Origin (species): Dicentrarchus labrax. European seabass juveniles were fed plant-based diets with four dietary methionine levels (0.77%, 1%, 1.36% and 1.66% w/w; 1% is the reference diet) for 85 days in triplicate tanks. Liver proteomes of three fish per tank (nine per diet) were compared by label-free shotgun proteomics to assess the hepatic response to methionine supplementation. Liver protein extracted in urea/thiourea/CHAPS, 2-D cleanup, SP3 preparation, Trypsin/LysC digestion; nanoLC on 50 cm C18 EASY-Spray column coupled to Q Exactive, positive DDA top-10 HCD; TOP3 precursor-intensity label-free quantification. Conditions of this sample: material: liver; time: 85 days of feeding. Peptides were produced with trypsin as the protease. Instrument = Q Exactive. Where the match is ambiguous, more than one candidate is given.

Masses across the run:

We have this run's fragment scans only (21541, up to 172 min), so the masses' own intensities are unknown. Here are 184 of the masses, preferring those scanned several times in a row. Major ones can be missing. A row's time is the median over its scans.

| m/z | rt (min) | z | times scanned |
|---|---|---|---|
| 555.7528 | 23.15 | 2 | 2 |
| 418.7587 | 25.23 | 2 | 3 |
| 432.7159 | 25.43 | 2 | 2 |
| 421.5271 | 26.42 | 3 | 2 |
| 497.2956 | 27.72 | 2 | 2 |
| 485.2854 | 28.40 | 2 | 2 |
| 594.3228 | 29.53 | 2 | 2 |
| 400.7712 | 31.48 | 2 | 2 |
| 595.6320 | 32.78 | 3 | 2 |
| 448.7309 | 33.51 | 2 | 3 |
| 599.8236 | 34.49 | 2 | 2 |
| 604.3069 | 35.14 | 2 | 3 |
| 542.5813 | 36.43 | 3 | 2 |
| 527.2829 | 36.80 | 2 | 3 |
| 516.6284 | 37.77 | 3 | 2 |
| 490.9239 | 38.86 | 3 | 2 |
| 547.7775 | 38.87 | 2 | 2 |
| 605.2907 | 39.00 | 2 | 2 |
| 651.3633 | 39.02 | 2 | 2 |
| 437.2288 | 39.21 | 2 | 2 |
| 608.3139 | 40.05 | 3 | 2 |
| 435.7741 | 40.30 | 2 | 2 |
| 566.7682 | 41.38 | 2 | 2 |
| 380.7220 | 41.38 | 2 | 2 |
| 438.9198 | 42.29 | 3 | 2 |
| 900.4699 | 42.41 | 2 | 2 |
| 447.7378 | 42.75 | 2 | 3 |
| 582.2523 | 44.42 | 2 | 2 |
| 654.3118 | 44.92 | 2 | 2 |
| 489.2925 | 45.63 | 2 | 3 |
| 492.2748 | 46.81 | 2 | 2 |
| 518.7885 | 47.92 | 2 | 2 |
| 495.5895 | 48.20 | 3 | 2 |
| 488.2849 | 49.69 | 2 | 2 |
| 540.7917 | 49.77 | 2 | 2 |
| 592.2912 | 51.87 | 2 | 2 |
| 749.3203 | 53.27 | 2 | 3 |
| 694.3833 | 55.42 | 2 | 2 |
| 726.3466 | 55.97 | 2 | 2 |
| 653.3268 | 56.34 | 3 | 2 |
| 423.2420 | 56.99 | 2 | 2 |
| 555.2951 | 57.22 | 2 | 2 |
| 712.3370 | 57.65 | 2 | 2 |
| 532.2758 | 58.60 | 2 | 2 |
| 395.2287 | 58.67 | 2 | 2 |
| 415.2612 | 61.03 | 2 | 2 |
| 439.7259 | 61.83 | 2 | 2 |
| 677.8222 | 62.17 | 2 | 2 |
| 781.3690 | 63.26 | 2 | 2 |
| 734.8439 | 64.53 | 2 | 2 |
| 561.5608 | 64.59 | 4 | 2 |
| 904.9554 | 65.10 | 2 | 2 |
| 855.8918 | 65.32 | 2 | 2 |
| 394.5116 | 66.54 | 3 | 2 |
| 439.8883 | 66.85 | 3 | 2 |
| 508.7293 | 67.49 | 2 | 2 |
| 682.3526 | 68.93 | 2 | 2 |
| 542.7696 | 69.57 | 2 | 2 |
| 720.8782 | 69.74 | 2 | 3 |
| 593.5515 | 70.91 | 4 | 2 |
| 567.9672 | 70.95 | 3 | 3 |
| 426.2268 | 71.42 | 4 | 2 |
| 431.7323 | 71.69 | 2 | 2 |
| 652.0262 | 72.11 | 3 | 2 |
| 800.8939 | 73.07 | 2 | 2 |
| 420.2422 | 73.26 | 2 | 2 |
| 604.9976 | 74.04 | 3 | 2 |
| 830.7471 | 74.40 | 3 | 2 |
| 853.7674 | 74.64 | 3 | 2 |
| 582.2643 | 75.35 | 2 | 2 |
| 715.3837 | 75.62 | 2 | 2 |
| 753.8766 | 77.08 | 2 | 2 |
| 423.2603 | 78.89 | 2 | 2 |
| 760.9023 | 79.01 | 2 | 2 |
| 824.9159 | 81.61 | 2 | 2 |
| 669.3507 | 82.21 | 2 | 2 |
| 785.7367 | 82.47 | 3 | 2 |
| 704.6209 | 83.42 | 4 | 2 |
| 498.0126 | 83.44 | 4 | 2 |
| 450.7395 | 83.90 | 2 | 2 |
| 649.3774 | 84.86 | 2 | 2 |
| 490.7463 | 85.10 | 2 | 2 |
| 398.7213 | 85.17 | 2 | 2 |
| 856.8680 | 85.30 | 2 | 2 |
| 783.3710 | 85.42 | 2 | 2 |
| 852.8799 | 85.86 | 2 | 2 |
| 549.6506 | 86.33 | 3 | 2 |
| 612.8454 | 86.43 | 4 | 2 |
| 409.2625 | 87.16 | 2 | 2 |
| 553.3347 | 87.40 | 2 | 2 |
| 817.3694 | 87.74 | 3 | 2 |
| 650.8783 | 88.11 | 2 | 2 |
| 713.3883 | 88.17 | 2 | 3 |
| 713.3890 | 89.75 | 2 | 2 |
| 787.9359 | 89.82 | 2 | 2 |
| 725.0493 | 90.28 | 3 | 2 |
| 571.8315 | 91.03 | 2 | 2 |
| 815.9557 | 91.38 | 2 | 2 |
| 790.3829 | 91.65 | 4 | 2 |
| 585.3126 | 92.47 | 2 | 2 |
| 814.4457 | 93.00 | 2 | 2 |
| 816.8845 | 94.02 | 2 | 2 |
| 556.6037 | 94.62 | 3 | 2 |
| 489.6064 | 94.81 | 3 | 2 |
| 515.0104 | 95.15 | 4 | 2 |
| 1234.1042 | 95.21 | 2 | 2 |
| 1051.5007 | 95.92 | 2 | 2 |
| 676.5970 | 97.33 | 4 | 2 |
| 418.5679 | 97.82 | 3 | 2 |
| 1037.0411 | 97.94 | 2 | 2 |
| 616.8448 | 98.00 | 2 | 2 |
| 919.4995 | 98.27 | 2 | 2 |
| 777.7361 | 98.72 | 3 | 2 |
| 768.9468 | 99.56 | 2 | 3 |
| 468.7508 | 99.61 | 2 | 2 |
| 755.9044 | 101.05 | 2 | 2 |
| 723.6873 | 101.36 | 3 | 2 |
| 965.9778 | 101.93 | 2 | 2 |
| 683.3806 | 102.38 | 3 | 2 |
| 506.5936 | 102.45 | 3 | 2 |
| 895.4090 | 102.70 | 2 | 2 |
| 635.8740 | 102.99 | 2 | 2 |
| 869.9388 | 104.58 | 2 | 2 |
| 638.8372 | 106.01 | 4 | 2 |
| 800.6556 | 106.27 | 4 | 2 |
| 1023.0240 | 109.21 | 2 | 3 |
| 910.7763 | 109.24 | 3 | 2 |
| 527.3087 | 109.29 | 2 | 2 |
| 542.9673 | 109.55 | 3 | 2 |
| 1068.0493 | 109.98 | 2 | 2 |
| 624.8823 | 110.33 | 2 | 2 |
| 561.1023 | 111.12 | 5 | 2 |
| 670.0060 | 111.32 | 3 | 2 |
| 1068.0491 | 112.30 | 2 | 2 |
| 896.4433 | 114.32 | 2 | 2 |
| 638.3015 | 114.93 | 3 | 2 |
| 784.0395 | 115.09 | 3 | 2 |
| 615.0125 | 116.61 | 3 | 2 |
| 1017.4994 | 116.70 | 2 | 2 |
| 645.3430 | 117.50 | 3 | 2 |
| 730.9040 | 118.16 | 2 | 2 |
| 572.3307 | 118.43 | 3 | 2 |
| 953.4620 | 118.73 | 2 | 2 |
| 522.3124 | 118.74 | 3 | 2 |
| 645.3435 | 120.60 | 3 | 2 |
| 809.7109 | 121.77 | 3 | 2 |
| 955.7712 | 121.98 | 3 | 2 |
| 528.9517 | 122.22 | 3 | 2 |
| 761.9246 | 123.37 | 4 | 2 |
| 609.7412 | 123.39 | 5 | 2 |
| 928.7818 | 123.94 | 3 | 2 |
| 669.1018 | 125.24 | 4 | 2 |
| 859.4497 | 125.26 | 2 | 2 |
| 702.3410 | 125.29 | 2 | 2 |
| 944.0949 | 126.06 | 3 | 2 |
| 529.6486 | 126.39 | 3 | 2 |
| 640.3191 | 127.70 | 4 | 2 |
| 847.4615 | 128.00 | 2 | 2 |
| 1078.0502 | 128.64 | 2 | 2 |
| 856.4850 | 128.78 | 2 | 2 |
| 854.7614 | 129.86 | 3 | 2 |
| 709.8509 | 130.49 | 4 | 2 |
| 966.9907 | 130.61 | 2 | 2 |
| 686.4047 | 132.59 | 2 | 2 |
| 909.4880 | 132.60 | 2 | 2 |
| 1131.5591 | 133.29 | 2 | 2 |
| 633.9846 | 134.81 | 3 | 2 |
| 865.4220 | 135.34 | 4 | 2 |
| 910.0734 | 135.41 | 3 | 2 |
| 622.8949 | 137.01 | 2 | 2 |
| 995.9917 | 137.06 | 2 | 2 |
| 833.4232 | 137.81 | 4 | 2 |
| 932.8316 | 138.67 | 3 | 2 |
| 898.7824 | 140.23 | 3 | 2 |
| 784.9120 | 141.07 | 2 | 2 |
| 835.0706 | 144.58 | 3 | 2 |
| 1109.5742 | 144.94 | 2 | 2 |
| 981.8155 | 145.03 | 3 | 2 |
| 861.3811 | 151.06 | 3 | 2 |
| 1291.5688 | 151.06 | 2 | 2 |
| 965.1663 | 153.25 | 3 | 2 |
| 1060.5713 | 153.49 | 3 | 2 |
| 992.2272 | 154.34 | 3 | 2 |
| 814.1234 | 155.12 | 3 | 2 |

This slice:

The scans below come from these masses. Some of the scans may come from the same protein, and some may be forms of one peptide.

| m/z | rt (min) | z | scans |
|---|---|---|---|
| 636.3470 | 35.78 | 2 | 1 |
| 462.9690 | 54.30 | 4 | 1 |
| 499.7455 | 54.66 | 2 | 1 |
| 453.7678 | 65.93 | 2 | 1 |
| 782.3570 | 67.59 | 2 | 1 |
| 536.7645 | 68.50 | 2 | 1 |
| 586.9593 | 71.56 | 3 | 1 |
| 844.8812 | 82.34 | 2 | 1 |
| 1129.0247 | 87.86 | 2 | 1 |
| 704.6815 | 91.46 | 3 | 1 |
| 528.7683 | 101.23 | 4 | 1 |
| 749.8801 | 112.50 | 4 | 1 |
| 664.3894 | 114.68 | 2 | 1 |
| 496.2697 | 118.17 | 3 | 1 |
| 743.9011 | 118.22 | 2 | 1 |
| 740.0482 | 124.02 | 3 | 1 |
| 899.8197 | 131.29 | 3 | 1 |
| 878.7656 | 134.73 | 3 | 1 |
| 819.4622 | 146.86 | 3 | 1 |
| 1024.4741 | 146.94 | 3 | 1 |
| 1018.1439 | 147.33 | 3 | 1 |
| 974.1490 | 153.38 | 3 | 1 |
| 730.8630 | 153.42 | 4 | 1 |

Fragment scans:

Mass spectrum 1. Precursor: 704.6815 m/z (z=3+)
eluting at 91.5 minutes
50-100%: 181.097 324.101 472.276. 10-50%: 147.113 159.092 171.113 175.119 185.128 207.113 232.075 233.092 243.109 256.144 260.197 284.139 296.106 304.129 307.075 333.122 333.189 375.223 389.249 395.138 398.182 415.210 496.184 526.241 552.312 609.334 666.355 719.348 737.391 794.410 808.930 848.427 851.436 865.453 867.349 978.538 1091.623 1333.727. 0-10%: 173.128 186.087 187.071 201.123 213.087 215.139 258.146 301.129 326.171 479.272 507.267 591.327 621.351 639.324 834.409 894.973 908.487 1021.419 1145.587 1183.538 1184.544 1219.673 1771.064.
Peaks accounted for: 147.113 is y1 +K | 260.197 is y2 +I | 375.223 is y3 +D | 472.276 is y4 +P | 609.334 is y5 +H | 737.391 is y6 +Q | 865.453 is y7 +Q | 978.538 is y8 +I | 1091.623 is y9 +I | 1219.673 is y10 +Q | 1333.727 is y11 +N | 808.930 is y13++ +PW | 894.973 is y15++ +AT | 324.101 is b2 +YC[Carbamidomethyl] | 395.138 is b3 +A | 496.184 is b4 +T | 1021.419 is b8 | 591.327 is y5-H2O | 848.427 is y7-NH3 | 296.106 is a2 | 213.087 is internal PD | 232.075 is internal C[Carbamidomethyl]A | 243.109 is internal NQ | 256.144 is internal PW-CO | 284.139 is internal PW | 301.129 is internal WN | 326.171 is internal PDI | 333.122 is internal C[Carbamidomethyl]AT | 398.182 is internal PWN | 507.267 is internal IQQH | 526.241 is internal PWNQ | 639.324 is internal PWNQI | 159.092 is imm. W
What it could be:
- YC[Carbamidomethyl]ATPWNQIIQQHPDIK	secure

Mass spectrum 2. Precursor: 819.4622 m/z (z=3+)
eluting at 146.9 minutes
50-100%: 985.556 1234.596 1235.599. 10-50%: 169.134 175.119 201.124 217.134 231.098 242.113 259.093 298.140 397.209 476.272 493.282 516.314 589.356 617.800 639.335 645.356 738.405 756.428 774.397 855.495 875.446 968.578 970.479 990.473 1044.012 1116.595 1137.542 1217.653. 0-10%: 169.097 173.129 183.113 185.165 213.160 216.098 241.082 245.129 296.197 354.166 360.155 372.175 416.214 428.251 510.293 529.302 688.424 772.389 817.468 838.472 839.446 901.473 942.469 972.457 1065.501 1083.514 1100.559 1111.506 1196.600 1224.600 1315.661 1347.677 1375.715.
Peaks accounted for: 476.272 is y4 | 589.356 is y5 +L | 688.424 is y6 +V | 817.468 is y7 +E | 985.556 is y9 +PA | 493.282 is y9++ | 1116.595 is y10 +M | 1217.653 is y11 +T | 1375.715 is y13 +SA | 201.124 is b2 +LS | 416.214 is b4 +TN | 529.302 is b5 +I | 756.428 is b7 +QV | 855.495 is b8 +V | 968.578 is b9 +L | 183.113 is b2-H2O | 838.472 is b8-NH3 | 173.129 is a2 | 298.140 is internal PAE | 397.209 is internal PAEV | 510.293 is internal PAEVL | 639.335 is internal PAEVLE
What it could be:
- LSTNIQVVLLSATMPAEVLEVTK	secure

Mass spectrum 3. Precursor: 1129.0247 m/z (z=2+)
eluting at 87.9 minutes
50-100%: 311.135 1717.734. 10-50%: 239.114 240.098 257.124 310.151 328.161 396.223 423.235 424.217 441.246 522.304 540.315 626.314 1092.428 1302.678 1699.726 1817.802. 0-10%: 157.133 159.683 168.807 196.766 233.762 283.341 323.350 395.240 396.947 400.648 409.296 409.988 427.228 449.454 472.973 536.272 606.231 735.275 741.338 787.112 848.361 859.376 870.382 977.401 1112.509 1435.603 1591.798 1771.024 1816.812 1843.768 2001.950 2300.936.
Peaks accounted for: 626.314 is y6 | 741.338 is y7 +D | 870.382 is y8 +E | 1112.509 is y10 +EL | 1435.603 is y12 +C[Carbamidomethyl]Y | 1717.734 is y15 +PGQ | 859.376 is y15++ | 1816.812 is y16 +V | 257.124 is b2 +QQ | 328.161 is b3 +A | 441.246 is b4 +I | 540.315 is b5 +V | 1699.726 is y15-H2O | 239.114 is b2-H2O | 240.098 is b2-NH3 | 310.151 is b3-H2O | 311.135 is b3-NH3 | 423.235 is b4-H2O | 424.217 is b4-NH3 | 522.304 is b5-H2O | 606.231 is internal PGQC[Carbamidomethyl]Y | 735.275 is internal PGQC[Carbamidomethyl]YE | 1817.802 is y16 iso1
What it could be:
- QQAIVPGQC[Carbamidomethyl]YELEDGTSSFK	probable

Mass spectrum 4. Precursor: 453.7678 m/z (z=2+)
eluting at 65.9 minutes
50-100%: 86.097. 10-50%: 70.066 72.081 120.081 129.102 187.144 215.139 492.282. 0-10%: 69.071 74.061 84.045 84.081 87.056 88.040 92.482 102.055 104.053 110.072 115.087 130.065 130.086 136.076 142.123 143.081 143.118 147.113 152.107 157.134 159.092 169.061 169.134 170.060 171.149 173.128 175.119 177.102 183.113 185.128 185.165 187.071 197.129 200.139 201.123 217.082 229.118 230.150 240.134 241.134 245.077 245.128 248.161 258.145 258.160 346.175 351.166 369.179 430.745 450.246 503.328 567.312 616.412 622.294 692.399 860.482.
Peaks accounted for: 147.113 is y1 +K | 248.161 is y2 +T | 492.282 is y4 +PF | 692.399 is y6 +SL | 215.139 is b2 +LT | 129.102 is y1-H2O | 130.086 is y1-NH3 | 230.150 is y2-H2O | 197.129 is b2-H2O | 187.144 is a2 | 173.128 is internal SL-CO | 183.113 is internal SL-H2O | 201.123 is internal SL | 245.128 is internal PF | 346.175 is internal PFT | 70.066 is imm. P | 74.061 is imm. T | 84.081 is imm. K-NH3 | 86.097 is imm. L/I | 120.081 is imm. F
What it could be:
- LTSLPFTK	probable

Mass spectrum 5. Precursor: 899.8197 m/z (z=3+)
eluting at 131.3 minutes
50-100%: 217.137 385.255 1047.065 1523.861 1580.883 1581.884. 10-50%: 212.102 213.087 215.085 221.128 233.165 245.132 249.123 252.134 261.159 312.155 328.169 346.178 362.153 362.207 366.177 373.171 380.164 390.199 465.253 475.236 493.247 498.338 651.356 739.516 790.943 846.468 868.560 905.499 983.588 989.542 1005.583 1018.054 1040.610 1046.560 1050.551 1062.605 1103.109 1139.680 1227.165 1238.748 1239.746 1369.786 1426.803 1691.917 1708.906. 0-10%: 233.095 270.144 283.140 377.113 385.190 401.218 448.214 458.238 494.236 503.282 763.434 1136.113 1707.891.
Peaks accounted for: 385.255 is y3 +PIR | 498.338 is y4 +I | 739.516 is y6 +LK | 868.560 is y7 +E | 983.588 is y8 +D | 1040.610 is y9 +G | 1139.680 is y10 +V | 1238.748 is y11 +V | 1369.786 is y12 +M | 1426.803 is y13 +G | 1523.861 is y14 +P | 1580.883 is y15 +G | 790.943 is y15++ | 905.499 is y17++ +TQ | 989.542 is y19++ +PA | 1018.054 is y20++ +G | 1046.560 is y21++ +G | 1103.109 is y22++ +I | 1227.165 is y24++ +TF | 245.132 is b2 +IM | 346.178 is b3 +T | 493.247 is b4 +F | 1691.917 is y16-NH3 | 846.468 is y16-NH3++ | 328.169 is b3-H2O | 475.236 is b4-H2O | 217.137 is a2 | 465.253 is a4 | 212.102 is internal GGP | 215.085 is internal MT-H2O | 221.128 is internal TF-CO | 233.095 is internal MT | 233.165 is internal FI-CO | 249.123 is internal TF | 252.134 is internal PAT-H2O | 261.159 is internal FI | 270.144 is internal PAT | 283.140 is internal QGP | 362.153 is internal MTF-H2O | 362.207 is internal TFI | 380.164 is internal MTF | 385.190 is internal PGMV | 1047.065 is y21++ iso1 | 1239.746 is y11 iso1 | 1581.884 is y15 iso1
What it could be:
- IMTFIGGPATQGPGMVVGDELKIPIR	secure

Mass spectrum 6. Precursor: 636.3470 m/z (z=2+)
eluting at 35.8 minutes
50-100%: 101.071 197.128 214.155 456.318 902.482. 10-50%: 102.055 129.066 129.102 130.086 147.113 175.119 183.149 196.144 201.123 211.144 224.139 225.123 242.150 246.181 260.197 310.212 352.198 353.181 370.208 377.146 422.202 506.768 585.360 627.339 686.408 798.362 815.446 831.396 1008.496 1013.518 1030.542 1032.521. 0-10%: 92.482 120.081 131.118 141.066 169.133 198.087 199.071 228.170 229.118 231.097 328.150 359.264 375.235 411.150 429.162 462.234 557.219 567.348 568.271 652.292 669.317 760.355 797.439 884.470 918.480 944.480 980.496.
Peaks accounted for: 147.113 is y1 +K | 246.181 is y2 +V | 359.264 is y3 +I | 456.318 is y4 +P | 585.360 is y5 +E | 686.408 is y6 +T | 815.446 is y7 +E | 902.482 is y8 +S | 1030.542 is y9 +Q | 242.150 is b2 +QL | 370.208 is b3 +Q | 129.102 is y1-H2O | 130.086 is y1-NH3 | 228.170 is y2-H2O | 567.348 is y5-H2O | 797.439 is y7-H2O | 884.470 is y8-H2O | 1013.518 is y9-NH3 | 506.768 is y9-H2O++ | 224.139 is b2-H2O | 225.123 is b2-NH3 | 352.198 is b3-H2O | 353.181 is b3-NH3 | 568.271 is b5-H2O | 669.317 is b6-H2O | 798.362 is b7-H2O | 1008.496 is b9-H2O | 101.071 is a1 | 214.155 is a2 | 627.339 is precursor-H2O++ | 183.149 is internal PI-CO | 211.144 is internal PI | 231.097 is internal ET | 310.212 is internal PIV | 328.150 is internal TEP | 102.055 is imm. E
What it could be:
- QLQSETEPIVK	secure

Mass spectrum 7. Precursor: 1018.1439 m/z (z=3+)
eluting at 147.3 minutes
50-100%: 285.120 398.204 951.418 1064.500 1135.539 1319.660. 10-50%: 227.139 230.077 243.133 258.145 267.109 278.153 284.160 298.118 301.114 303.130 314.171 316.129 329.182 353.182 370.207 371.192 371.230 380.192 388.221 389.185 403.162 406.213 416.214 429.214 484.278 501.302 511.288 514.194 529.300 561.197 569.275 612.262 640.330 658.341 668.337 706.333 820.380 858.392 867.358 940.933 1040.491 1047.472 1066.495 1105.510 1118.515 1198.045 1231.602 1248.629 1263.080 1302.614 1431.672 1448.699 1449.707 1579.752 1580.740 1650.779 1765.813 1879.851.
Peaks accounted for: 278.153 is y2 +MK | 406.213 is y3 +Q | 569.275 is y4 +Y | 706.333 is y5 +H | 820.380 is y6 +N | 951.418 is y7 +M | 1064.500 is y8 +L | 1135.539 is y9 +A | 1248.629 is y10 +L | 1319.660 is y11 +A | 1448.699 is y12 +E | 1579.752 is y13 +M | 1650.779 is y14 +A | 1765.813 is y15 +D | 1879.851 is y16 +N | 1040.491 is y18++ +SI | 1198.045 is y20++ +WE | 303.130 is b4 | 416.214 is b5 +L | 529.300 is b6 +L | 658.341 is b7 +E | 389.185 is y3-NH3 | 1047.472 is y8-NH3 | 1118.515 is y9-NH3 | 1231.602 is y10-NH3 | 1431.672 is y12-NH3 | 285.120 is b4-H2O | 398.204 is b5-H2O | 511.288 is b6-H2O | 640.330 is b7-H2O | 388.221 is a5 | 501.302 is a6 | 230.077 is internal ND | 243.133 is internal LE | 258.145 is internal SGL | 298.118 is internal EW-H2O | 301.114 is internal NDA | 314.171 is internal EAL | 316.129 is internal EW | 329.182 is internal ASGL | 371.230 is internal SGLL | 403.162 is internal WES | 429.214 is internal LEW | 1449.707 is y12 iso1
What it could be:
- SASGLLEWESINDAMEALALMNHYQMK	secure

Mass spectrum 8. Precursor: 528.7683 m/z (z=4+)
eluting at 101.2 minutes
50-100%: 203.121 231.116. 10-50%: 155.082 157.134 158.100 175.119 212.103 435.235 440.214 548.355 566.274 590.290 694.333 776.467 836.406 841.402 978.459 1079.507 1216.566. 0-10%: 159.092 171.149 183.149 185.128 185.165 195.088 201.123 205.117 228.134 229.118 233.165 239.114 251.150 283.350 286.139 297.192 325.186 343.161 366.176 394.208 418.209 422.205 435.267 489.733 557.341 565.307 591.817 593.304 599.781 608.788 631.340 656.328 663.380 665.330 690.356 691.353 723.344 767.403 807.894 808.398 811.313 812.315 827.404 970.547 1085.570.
Peaks accounted for: 175.119 is y1 +R | 435.235 is y3 +PY | 566.274 is y4 +M | 694.333 is y5 +Q | 841.402 is y6 +F | 978.459 is y7 +H | 489.733 is y7++ | 1079.507 is y8 +T | 1216.566 is y9 +H | 608.788 is y9++ | 665.330 is y10++ +I | 807.894 is y13++ +GID | 836.406 is y14++ +G | 590.290 is y15+++ +P | 231.116 is b2 +MV | 418.209 is y3-NH3 | 599.781 is y9-H2O++ | 656.328 is y10-H2O++ | 827.404 is y14-H2O++ | 203.121 is a2 | 155.082 is internal PG | 201.123 is internal ID-CO | 212.103 is internal PGG | 228.134 is internal GGI | 229.118 is internal ID | 239.114 is internal HT | 251.150 is internal IH | 286.139 is internal GID | 325.186 is internal IPGG | 343.161 is internal GGID | 366.176 is internal DIH | 440.214 is internal PGGID | 808.398 is y13++ iso1
What it could be:
- MVIPGGIDIHTHFQMPYR	secure

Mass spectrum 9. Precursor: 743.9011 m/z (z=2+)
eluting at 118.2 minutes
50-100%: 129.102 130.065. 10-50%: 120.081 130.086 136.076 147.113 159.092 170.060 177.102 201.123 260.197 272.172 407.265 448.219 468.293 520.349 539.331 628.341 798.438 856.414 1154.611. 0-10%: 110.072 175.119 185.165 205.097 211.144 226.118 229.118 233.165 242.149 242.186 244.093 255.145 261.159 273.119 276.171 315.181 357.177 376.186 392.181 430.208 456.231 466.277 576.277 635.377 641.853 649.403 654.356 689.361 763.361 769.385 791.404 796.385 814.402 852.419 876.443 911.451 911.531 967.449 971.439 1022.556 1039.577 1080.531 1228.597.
Peaks accounted for: 147.113 is y1 +K | 260.197 is y2 +L | 407.265 is y3 +F | 520.349 is y4 +I | 635.377 is y5 +D | 798.438 is y6 +Y | 911.531 is y7 +I | 1039.577 is y8 +Q | 1154.611 is y9 +D | 641.853 is y10++ +K | 205.097 is b2 +GF | 448.219 is b4 +KD | 576.277 is b5 +Q | 689.361 is b6 +I | 852.419 is b7 +Y | 967.449 is b8 +D | 1080.531 is b9 +I | 129.102 is y1-H2O | 130.086 is y1-NH3 | 242.186 is y2-H2O | 1022.556 is y8-NH3 | 315.181 is b3-H2O | 430.208 is b4-H2O | 177.102 is a2 | 201.123 is internal DI-CO | 229.118 is internal DI | 233.165 is internal IF-CO | 242.149 is internal QI | 244.093 is internal DQ | 261.159 is internal IF | 276.171 is internal FK | 357.177 is internal DQI | 376.186 is internal DIF | 392.181 is internal IYD | 120.081 is imm. F | 136.076 is imm. Y
What it could be:
- GFKDQIYDIFLK	secure

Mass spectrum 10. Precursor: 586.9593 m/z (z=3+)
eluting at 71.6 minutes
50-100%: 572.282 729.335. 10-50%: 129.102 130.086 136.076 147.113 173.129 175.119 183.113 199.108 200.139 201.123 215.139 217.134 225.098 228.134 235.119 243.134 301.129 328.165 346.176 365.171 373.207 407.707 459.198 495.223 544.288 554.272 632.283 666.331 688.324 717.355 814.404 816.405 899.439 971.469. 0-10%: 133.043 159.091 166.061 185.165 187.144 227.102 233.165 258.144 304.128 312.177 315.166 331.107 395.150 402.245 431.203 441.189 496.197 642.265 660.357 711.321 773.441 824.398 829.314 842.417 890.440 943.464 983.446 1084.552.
Peaks accounted for: 147.113 is y1 +K | 495.223 is y4 +C[Carbamidomethyl]TS | 632.283 is y5 +H | 729.335 is y6 +P | 365.171 is y6++ | 842.417 is y7 +I | 943.464 is y8 +T | 225.098 is b2 +HS | 459.198 is b4 +SF | 572.282 is b5 +L | 816.405 is b7 +PF | 129.102 is y1-H2O | 130.086 is y1-NH3 | 711.321 is y6-H2O | 441.189 is b4-H2O | 554.272 is b5-H2O | 899.439 is b8-H2O | 431.203 is a4 | 544.288 is a5 | 187.144 is internal TI-CO | 215.139 is internal TI | 235.119 is internal PH | 328.165 is internal PFT-H2O | 346.176 is internal PFT | 395.150 is internal PHC[Carbamidomethyl] | 496.197 is internal PHC[Carbamidomethyl]T | 133.043 is imm. C(cam)
What it could be:
- HSSFLPFTIPHC[Carbamidomethyl]TSK	secure

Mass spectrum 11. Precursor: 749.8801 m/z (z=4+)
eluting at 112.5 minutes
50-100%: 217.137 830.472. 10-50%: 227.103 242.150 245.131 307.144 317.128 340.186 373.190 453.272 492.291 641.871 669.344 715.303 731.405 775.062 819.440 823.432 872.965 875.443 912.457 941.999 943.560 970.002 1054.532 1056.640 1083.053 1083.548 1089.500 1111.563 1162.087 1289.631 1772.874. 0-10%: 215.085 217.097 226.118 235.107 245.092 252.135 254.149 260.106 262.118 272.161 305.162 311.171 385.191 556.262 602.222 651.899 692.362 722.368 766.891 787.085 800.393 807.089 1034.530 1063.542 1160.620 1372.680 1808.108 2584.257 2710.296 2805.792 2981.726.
Peaks accounted for: 492.291 is y4 | 311.171 is y5++ +E | 1063.542 is y9 | 1289.631 is y11 +PE | 766.891 is y13++ +SR | 823.432 is y14++ +L | 872.965 is y15++ +V | 970.002 is y17++ +GH | 1034.530 is y18++ +E | 1083.053 is y19++ +P | 722.368 is y19+++ | 1111.563 is y20++ +G | 1162.087 is y21++ +T | 775.062 is y21+++ | 875.443 is y24+++ +MGI | 245.131 is b2 +ML | 373.190 is b3 +Q | 305.162 is y2-NH3 | 217.137 is a2 | 254.149 is internal GIT-H2O | 272.161 is internal GIT | 317.128 is internal QMG | 1083.548 is y19++ iso1
What it could be:
- MLQMGITGPEGHVLSRPEELEAEAVFR	secure

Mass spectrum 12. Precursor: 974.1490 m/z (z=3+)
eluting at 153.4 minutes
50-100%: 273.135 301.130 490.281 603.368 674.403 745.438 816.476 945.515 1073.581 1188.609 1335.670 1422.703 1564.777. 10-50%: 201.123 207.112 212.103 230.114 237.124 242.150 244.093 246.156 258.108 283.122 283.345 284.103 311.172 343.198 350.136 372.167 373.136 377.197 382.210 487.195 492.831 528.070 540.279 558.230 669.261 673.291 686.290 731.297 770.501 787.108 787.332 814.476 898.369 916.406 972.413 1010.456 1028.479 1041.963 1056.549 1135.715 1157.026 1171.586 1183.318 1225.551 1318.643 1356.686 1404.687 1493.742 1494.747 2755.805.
Peaks accounted for: 246.156 is y2 +AR | 377.197 is y3 +M | 490.281 is y4 +L | 603.368 is y5 +I | 674.403 is y6 +A | 745.438 is y7 +A | 816.476 is y8 +A | 945.515 is y9 +E | 1073.581 is y10 +Q | 1188.609 is y11 +D | 1335.670 is y12 +F | 1422.703 is y13 +S | 1493.742 is y14 +A | 1564.777 is y15 +A | 301.130 is b2 +NW | 372.167 is b3 +A | 487.195 is b4 +D | 558.230 is b5 +A | 686.290 is b6 +Q | 787.332 is b7 +T | 1028.479 is b9 +QI | 1056.549 is y10-NH3 | 1171.586 is y11-NH3 | 1318.643 is y12-NH3 | 1404.687 is y13-H2O | 283.122 is b2-H2O | 284.103 is b2-NH3 | 669.261 is b6-NH3 | 898.369 is b8-NH3 | 1225.551 is b11-H2O | 273.135 is a2 | 201.123 is internal SI | 212.103 is internal QT-H2O | 230.114 is internal QT | 242.150 is internal QI | 244.093 is internal DQ | 258.108 is internal QE | 343.198 is internal TQI | 350.136 is internal SFD | 373.136 is internal DQE | 1494.747 is y14 iso1
What it could be:
- NWADAQTQIQSIAASFDQEAAAILMAR	secure

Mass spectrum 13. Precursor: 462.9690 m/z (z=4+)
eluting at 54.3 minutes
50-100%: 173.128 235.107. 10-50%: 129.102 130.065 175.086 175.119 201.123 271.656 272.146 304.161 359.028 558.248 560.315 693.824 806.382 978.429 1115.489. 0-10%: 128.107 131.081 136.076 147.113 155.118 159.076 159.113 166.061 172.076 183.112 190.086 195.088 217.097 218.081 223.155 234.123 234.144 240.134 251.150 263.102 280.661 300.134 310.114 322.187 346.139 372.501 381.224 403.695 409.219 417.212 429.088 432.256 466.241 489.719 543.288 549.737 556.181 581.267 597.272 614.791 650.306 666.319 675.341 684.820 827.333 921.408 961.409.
Peaks accounted for: 175.119 is y1 +R | 304.161 is y2 +E | 432.256 is y3 +K | 560.315 is y4 +Q | 280.661 is y4++ | 675.341 is y5 +D | 806.382 is y6 +M | 403.695 is y6++ | 921.408 is y7 +D | 978.429 is y8 +G | 489.719 is y8++ | 1115.489 is y9 +H | 558.248 is y9++ | 372.501 is y9+++ | 614.791 is y10++ +L | 650.306 is y11++ +A | 693.824 is y12++ +S | 263.102 is b2 +DF | 543.288 is y4-NH3 | 271.656 is y4-H2O++ | 272.146 is y4-NH3++ | 961.409 is y8-NH3 | 549.737 is y9-NH3++ | 684.820 is y12-H2O++ | 346.139 is b3-H2O | 235.107 is a2 | 131.081 is internal SA-CO | 159.076 is internal SA | 173.128 is internal TV-CO | 183.112 is internal TV-H2O | 195.088 is internal HG | 201.123 is internal TV | 223.155 is internal LH-CO | 251.150 is internal LH | 310.114 is internal HGD | 322.187 is internal ALH | 409.219 is internal SALH
What it could be:
- DFTVSALHGDMDQKER	secure

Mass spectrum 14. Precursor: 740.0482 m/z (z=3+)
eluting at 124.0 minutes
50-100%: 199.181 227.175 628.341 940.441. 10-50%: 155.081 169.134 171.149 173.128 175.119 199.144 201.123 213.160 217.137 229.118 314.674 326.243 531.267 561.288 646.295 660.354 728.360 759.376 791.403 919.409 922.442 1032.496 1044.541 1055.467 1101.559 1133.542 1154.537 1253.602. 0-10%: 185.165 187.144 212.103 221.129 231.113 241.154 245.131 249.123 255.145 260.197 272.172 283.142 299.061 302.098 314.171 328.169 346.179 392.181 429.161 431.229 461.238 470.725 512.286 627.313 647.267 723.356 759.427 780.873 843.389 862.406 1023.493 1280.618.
Relative to scan 5, this peptide measures about 479.31 Da lighter. The peaks in common include that scan's b2 and b3. Shifted by that mass: that scan's y6 to 260.197 (y2 here), y9 to 561.288 (y5 here), y10 to 660.354 (y6 here), y11 to 759.427 (y7 here), y14 to 1044.541 (y10 here).
Peaks accounted for: 260.197 is y2 +LK | 561.288 is y5 +GDE | 660.354 is y6 +V | 759.427 is y7 +V | 1044.541 is y10 +PGM | 1101.559 is y11 +G | 245.131 is b2 +IM | 346.179 is b3 +T | 328.169 is b3-H2O | 217.137 is a2
What it could be:
- IMTFIGGPATQGPGMVVGDELK	probable
Probable co-eluting peptide: SIFTLC[Carbamidomethyl]LDGAMPR (2+), giving 175.119 is y1 | 201.123 is b2 | 272.172 is y2 | 531.267 is y5 | 646.295 is y6 | 759.376 is y7 | 919.409 is y8 | 1032.496 is y9 | 1133.542 is y10 | 1280.618 is y11

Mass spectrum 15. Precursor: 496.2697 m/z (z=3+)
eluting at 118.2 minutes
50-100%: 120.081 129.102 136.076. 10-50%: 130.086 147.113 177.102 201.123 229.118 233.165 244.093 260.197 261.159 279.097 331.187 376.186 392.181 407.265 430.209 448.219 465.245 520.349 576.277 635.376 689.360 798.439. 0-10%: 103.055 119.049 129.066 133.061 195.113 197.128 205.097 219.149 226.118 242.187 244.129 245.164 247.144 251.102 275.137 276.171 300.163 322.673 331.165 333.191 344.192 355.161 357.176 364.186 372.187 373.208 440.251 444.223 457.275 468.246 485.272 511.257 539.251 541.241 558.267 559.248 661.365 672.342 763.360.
Same neutral mass as scan 9, in a different charge state and at about the same time. Recurring here: that scan's b5, b6, y1, y2, y3, y4, y5 and y6.
Peaks accounted for: 147.113 is y1 +K | 260.197 is y2 +L | 407.265 is y3 +F | 520.349 is y4 +I | 635.376 is y5 +D | 798.439 is y6 +Y | 205.097 is b2 +GF | 333.191 is b3 +K | 448.219 is b4 +D | 576.277 is b5 +Q | 689.360 is b6 +I | 129.102 is y1-H2O | 130.086 is y1-NH3 | 242.187 is y2-H2O | 430.209 is b4-H2O | 558.267 is b5-H2O | 559.248 is b5-NH3 | 177.102 is a2 | 661.365 is a6 | 201.123 is internal DI-CO | 229.118 is internal DI | 233.165 is internal IF-CO | 244.093 is internal DQ | 244.129 is internal KD | 251.102 is internal YD-CO | 261.159 is internal IF | 276.171 is internal FK | 279.097 is internal YD | 357.176 is internal DQI | 372.187 is internal KDQ | 376.186 is internal DIF | 392.181 is internal IYD | 485.272 is internal KDQI | 539.251 is internal YDIF | 120.081 is imm. F | 136.076 is imm. Y
What it could be:
- GFKDQIYDIFLK	secure

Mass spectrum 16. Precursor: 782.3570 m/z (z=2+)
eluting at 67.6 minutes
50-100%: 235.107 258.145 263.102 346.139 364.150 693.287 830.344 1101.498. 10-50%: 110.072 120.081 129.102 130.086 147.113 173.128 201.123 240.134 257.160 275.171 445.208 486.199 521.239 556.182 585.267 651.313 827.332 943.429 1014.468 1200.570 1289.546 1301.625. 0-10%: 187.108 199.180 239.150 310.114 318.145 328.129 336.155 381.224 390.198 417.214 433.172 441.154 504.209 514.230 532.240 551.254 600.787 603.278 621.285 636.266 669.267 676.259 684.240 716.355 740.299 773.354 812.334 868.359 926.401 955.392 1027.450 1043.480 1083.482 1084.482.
Relative to scan 13, the neutral mass is about 285.15 Da lighter. The peaks in common include that scan's b2. Moved by the same mass: that scan's y3 to 147.113 (y1 here), y4 to 275.171 (y2 here), y5 to 390.198 (y3 here), y6 to 521.239 (y4 here), y7 to 636.266 (y5 here).
Peaks accounted for: 147.113 is y1 +K | 275.171 is y2 +Q | 390.198 is y3 +D | 521.239 is y4 +M | 636.266 is y5 +D | 693.287 is y6 +G | 830.344 is y7 +H | 943.429 is y8 +L | 1014.468 is y9 +A | 1101.498 is y10 +S | 551.254 is y10++ | 1200.570 is y11 +V | 600.787 is y11++ | 1301.625 is y12 +T | 651.313 is y12++ | 263.102 is b2 +DF | 364.150 is b3 +T | 621.285 is b6 +VSA | 1043.480 is b10 | 1289.546 is b12 +MD | 129.102 is y1-H2O | 130.086 is y1-NH3 | 257.160 is y2-H2O | 258.145 is y2-NH3 | 504.209 is y4-NH3 | 676.259 is y6-NH3 | 812.334 is y7-H2O | 926.401 is y8-NH3 | 1083.482 is y10-H2O | 346.139 is b3-H2O | 445.208 is b4-H2O | 532.240 is b5-H2O | 603.278 is b6-H2O | 716.355 is b7-H2O | 235.107 is a2 | 336.155 is a3 | 773.354 is precursor-H2O++ | 173.128 is internal TV-CO | 187.108 is internal VS | 201.123 is internal TV | 310.114 is internal HGD | 441.154 is internal HGDM | 110.072 is imm. H | 120.081 is imm. F | 1084.482 is y10-H2O iso1
What it could be:
- DFTVSALHGDMDQK	secure

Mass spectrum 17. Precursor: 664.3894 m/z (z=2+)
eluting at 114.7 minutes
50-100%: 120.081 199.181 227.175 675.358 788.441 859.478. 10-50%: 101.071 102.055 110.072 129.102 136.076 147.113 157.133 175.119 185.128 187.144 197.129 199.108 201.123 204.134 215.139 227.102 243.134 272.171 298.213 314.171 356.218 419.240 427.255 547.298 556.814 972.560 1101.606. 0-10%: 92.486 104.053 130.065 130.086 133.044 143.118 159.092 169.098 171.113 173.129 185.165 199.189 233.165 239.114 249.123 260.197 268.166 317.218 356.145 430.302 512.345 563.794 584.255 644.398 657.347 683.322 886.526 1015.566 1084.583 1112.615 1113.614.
Peaks accounted for: 175.119 is y1 +R | 272.171 is y2 +P | 419.240 is y3 +F | 547.298 is y4 +Q | 675.358 is y5 +Q | 788.441 is y6 +L | 859.478 is y7 +A | 972.560 is y8 +L | 1101.606 is y9 +E | 227.175 is b2 +LL | 356.218 is b3 +E | 1084.583 is y9-NH3 | 199.181 is a2 | 157.133 is internal LA-CO | 185.128 is internal LA | 215.139 is internal LE-CO | 243.134 is internal LE | 298.213 is internal LAL | 314.171 is internal ELA | 427.255 is internal LELA | 101.071 is imm. Q | 102.055 is imm. E | 120.081 is imm. F
What it could be:
- LLELALQQFPR	secure

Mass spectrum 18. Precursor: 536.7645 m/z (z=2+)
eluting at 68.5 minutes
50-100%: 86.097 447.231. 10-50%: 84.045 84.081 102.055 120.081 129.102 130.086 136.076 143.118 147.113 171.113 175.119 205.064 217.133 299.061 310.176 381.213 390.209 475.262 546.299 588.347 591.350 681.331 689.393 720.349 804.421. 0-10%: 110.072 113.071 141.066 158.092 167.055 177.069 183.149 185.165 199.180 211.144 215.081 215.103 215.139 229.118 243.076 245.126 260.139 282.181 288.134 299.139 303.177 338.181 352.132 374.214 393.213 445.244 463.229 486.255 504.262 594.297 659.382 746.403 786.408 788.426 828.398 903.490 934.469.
Peaks accounted for: 175.119 is y1 +R | 303.177 is y3 +GA | 594.297 is y5 +YQ | 681.331 is y6 +S | 828.398 is y7 +F | 463.229 is y8++ +P | 245.126 is b2 +FP | 158.092 is y1-NH3 | 217.133 is a2 | 84.045 is imm. Q-NH3 | 120.081 is imm. F | 136.076 is imm. Y
What it could be:
- FPFSYQGAR	secure
Probable co-eluting peptide: GIVDTLTAQR (2+), giving 171.113 is b2 | 374.214 is y3 | 475.262 is y4 | 486.255 is b5 | 588.347 is y5 | 689.393 is y6 | 804.421 is y7 | 903.490 is y8

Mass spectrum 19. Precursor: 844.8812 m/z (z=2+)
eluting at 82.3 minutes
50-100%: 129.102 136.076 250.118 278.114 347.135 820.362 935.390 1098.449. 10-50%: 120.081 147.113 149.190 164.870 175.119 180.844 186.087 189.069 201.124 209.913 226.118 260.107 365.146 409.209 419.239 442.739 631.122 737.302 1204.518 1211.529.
Peaks accounted for: 175.119 is y1 +R | 820.362 is y7 | 935.390 is y8 +D | 1098.449 is y9 +Y | 1211.529 is y10 +L | 278.114 is b2 +NY | 365.146 is b3 +S | 260.107 is b2-H2O | 347.135 is b3-H2O | 250.118 is a2 | 201.124 is internal SI | 136.076 is imm. Y
What it could be:
- NYSILYDSPC[Carbamidomethyl]VSDR	secure

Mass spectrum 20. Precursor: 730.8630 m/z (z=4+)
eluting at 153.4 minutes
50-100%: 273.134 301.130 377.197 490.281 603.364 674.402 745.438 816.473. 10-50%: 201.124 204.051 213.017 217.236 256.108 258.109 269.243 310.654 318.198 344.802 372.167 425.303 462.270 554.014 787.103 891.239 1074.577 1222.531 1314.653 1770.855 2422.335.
Same neutral mass as scan 12, in a different charge state and at about the same time. Shared peaks include that scan's b2, b3, y3, y4, y5, y6, y7 and y8.
Peaks accounted for: 377.197 is y3 +MAR | 490.281 is y4 +L | 603.364 is y5 +I | 674.402 is y6 +A | 745.438 is y7 +A | 816.473 is y8 +A | 301.130 is b2 +NW | 372.167 is b3 +A | 273.134 is a2 | 201.124 is internal SI | 258.109 is internal QE
What it could be:
- NWADAQTQIQSIAASFDQEAAAILMAR	probable

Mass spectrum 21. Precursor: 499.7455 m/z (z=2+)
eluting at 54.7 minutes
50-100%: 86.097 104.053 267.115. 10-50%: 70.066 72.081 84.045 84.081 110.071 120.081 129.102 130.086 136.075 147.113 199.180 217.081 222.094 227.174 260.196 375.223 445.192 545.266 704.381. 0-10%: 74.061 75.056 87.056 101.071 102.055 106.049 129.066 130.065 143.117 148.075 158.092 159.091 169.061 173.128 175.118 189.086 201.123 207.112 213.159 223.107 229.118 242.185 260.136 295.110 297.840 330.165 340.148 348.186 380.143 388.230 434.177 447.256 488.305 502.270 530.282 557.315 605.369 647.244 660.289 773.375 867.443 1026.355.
Peaks accounted for: 147.113 is y1 +K | 260.196 is y2 +I | 375.223 is y3 +D | 488.305 is y4 +I | 704.381 is y6 +SE | 867.443 is y7 +Y | 295.110 is b2 +MY | 129.102 is y1-H2O | 130.086 is y1-NH3 | 242.185 is y2-H2O | 267.115 is a2 | 189.086 is internal SE-CO | 201.123 is internal ID-CO | 217.081 is internal SE | 229.118 is internal ID | 330.165 is internal SEI | 380.143 is internal YSE | 445.192 is internal SEID | 84.045 is imm. E-H2O | 84.081 is imm. K-NH3 | 86.097 is imm. L/I | 102.055 is imm. E | 104.053 is imm. M | 136.075 is imm. Y
What it could be:
- MYSEIDIK	secure

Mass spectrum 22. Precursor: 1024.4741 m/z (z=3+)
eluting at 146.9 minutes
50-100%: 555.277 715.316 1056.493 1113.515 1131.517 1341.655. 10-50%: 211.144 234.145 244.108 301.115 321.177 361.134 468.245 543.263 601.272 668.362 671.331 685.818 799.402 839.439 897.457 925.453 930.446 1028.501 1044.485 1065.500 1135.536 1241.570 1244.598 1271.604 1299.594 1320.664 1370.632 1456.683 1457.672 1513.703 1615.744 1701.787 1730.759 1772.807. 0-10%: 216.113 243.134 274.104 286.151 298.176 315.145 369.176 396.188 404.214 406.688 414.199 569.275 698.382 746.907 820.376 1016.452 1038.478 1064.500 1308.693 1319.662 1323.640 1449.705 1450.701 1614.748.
Peaks accounted for: 569.275 is y4 | 820.376 is y6 +NH | 1064.500 is y8 +LM | 1135.536 is y9 +A | 1319.662 is y11 +AL | 301.115 is b4-H2O | 414.199 is b5-H2O | 1065.500 is y8 iso1 | 1320.664 is y11 iso1
What it could be:
- SSSGLLEWESIN[Deamidated]DAMEALALMNHYQMK with an M+2 precursor	uncertain

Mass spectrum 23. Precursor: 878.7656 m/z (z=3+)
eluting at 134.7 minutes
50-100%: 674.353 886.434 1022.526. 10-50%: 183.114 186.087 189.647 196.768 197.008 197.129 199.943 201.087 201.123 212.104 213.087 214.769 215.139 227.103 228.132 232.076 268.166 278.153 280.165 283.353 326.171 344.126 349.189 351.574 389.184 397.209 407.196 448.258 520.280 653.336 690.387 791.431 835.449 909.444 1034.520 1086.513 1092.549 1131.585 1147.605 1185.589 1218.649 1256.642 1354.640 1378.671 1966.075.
Peaks accounted for: 278.153 is y2 +MK | 407.196 is y3 +E | 520.280 is y4 +L | 690.387 is y6 +GL | 791.431 is y7 +T | 1034.520 is y9 +DQ | 1147.605 is y10 +L | 1218.649 is y11 +A | 1378.671 is y12 +C[Carbamidomethyl] | 909.444 is b9 | 1022.526 is b10 +I | 1185.589 is b11 +Y | 389.184 is y3-H2O
What it could be:
- ASTNGHIIDIYAC[Carbamidomethyl]ALDQTGLLEMK	secure

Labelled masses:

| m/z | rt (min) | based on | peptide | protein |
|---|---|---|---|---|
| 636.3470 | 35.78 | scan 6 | QLQSETEPIVK | EIF3E |
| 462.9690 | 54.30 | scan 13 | DFTVSALHGDMDQKER | RNA helicase (A0A8C4EDY4) |
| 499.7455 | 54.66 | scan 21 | MYSEIDIK | eftud2 |
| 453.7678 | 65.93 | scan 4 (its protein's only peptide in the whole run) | LTSLPFTK | nutf2 (rests on one peptide) |
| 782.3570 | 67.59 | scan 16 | DFTVSALHGDMDQK | RNA helicase (A0A8C4EDY4) |
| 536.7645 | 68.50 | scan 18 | FPFSYQGAR | entpd1 |
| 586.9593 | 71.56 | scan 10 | HSSFLPFTIPHC[Carbamidomethyl]TSK | cyp1a1 |
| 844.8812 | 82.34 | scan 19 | NYSILYDSPC[Carbamidomethyl]VSDR | entpd1 |
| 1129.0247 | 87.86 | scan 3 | QQAIVPGQC[Carbamidomethyl]YELEDGTSSFK | RRM domain-containing protein (A0A8C4HIL3) |
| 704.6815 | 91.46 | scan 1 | YC[Carbamidomethyl]ATPWNQIIQQHPDIK | entpd1 |
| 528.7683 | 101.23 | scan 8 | MVIPGGIDIHTHFQMPYR | dpysl3 |
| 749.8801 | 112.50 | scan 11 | MLQMGITGPEGHVLSRPEELEAEAVFR | dpysl3 |
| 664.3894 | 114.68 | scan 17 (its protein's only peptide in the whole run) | LLELALQQFPR | DnaJ homolog subfamily C member 1 (A0A8C4DS23) (rests on one peptide) |
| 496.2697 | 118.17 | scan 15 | GFKDQIYDIFLK | RNA helicase (A0A8C4EDY4) |
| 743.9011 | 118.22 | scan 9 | GFKDQIYDIFLK | RNA helicase (A0A8C4EDY4) |
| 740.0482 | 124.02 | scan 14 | IMTFIGGPATQGPGMVVGDELK | sec23a |
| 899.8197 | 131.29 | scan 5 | IMTFIGGPATQGPGMVVGDELKIPIR | sec23a |
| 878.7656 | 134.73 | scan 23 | ASTNGHIIDIYAC[Carbamidomethyl]ALDQTGLLEMK | sec23a |
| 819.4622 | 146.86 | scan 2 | LSTNIQVVLLSATMPAEVLEVTK | a variant or close relative of RNA helicase (A0A8C4EDY4) |
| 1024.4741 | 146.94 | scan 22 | SSSGLLEWESIN[Deamidated]DAMEALALMNHYQMK with an M+2 precursor (uncertain) | a variant or close relative of RRM domain-containing protein (A0A8C4HIL3), if the peptide is right |
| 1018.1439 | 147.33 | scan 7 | SASGLLEWESINDAMEALALMNHYQMK | RRM domain-containing protein (A0A8C4HIL3) |
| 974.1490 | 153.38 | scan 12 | NWADAQTQIQSIAASFDQEAAAILMAR | sec23a |
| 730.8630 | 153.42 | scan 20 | NWADAQTQIQSIAASFDQEAAAILMAR | sec23a |

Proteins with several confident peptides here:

- Scans 1, 18 and 19: 3 peptides of Ectonucleoside triphosphate diphosphohydrolase 1 (entpd1, A0A8C4HEC3). These scans cover residues 161-169, 281-294 and 378-394 of its 499 residues.
- Scans 2, 9, 13, 15 and 16: 4 peptides of RNA helicase (LOC127349463, A0A8C4EDY4) or of its close relatives.
- Scans 3 and 7: 2 peptides of RRM domain-containing protein (LOC127362630, A0A8C4HIL3). These scans cover residues 392-411 and 483-509 of its 541 residues. Scan 22 may belong here too.
- Scans 5, 12, 14, 20 and 23: 4 peptides of Protein transport protein SEC23 (sec23a, A0A8P4FZ68). These scans cover residues 285-310, 337-360 and 501-527 of its 770 residues.
- Scans 8 and 11: 2 peptides of Dihydropyrimidinase like 3 (dpysl3, A0A8C4HKY2). These scans cover residues 173-190 and 321-347 of its 684 residues.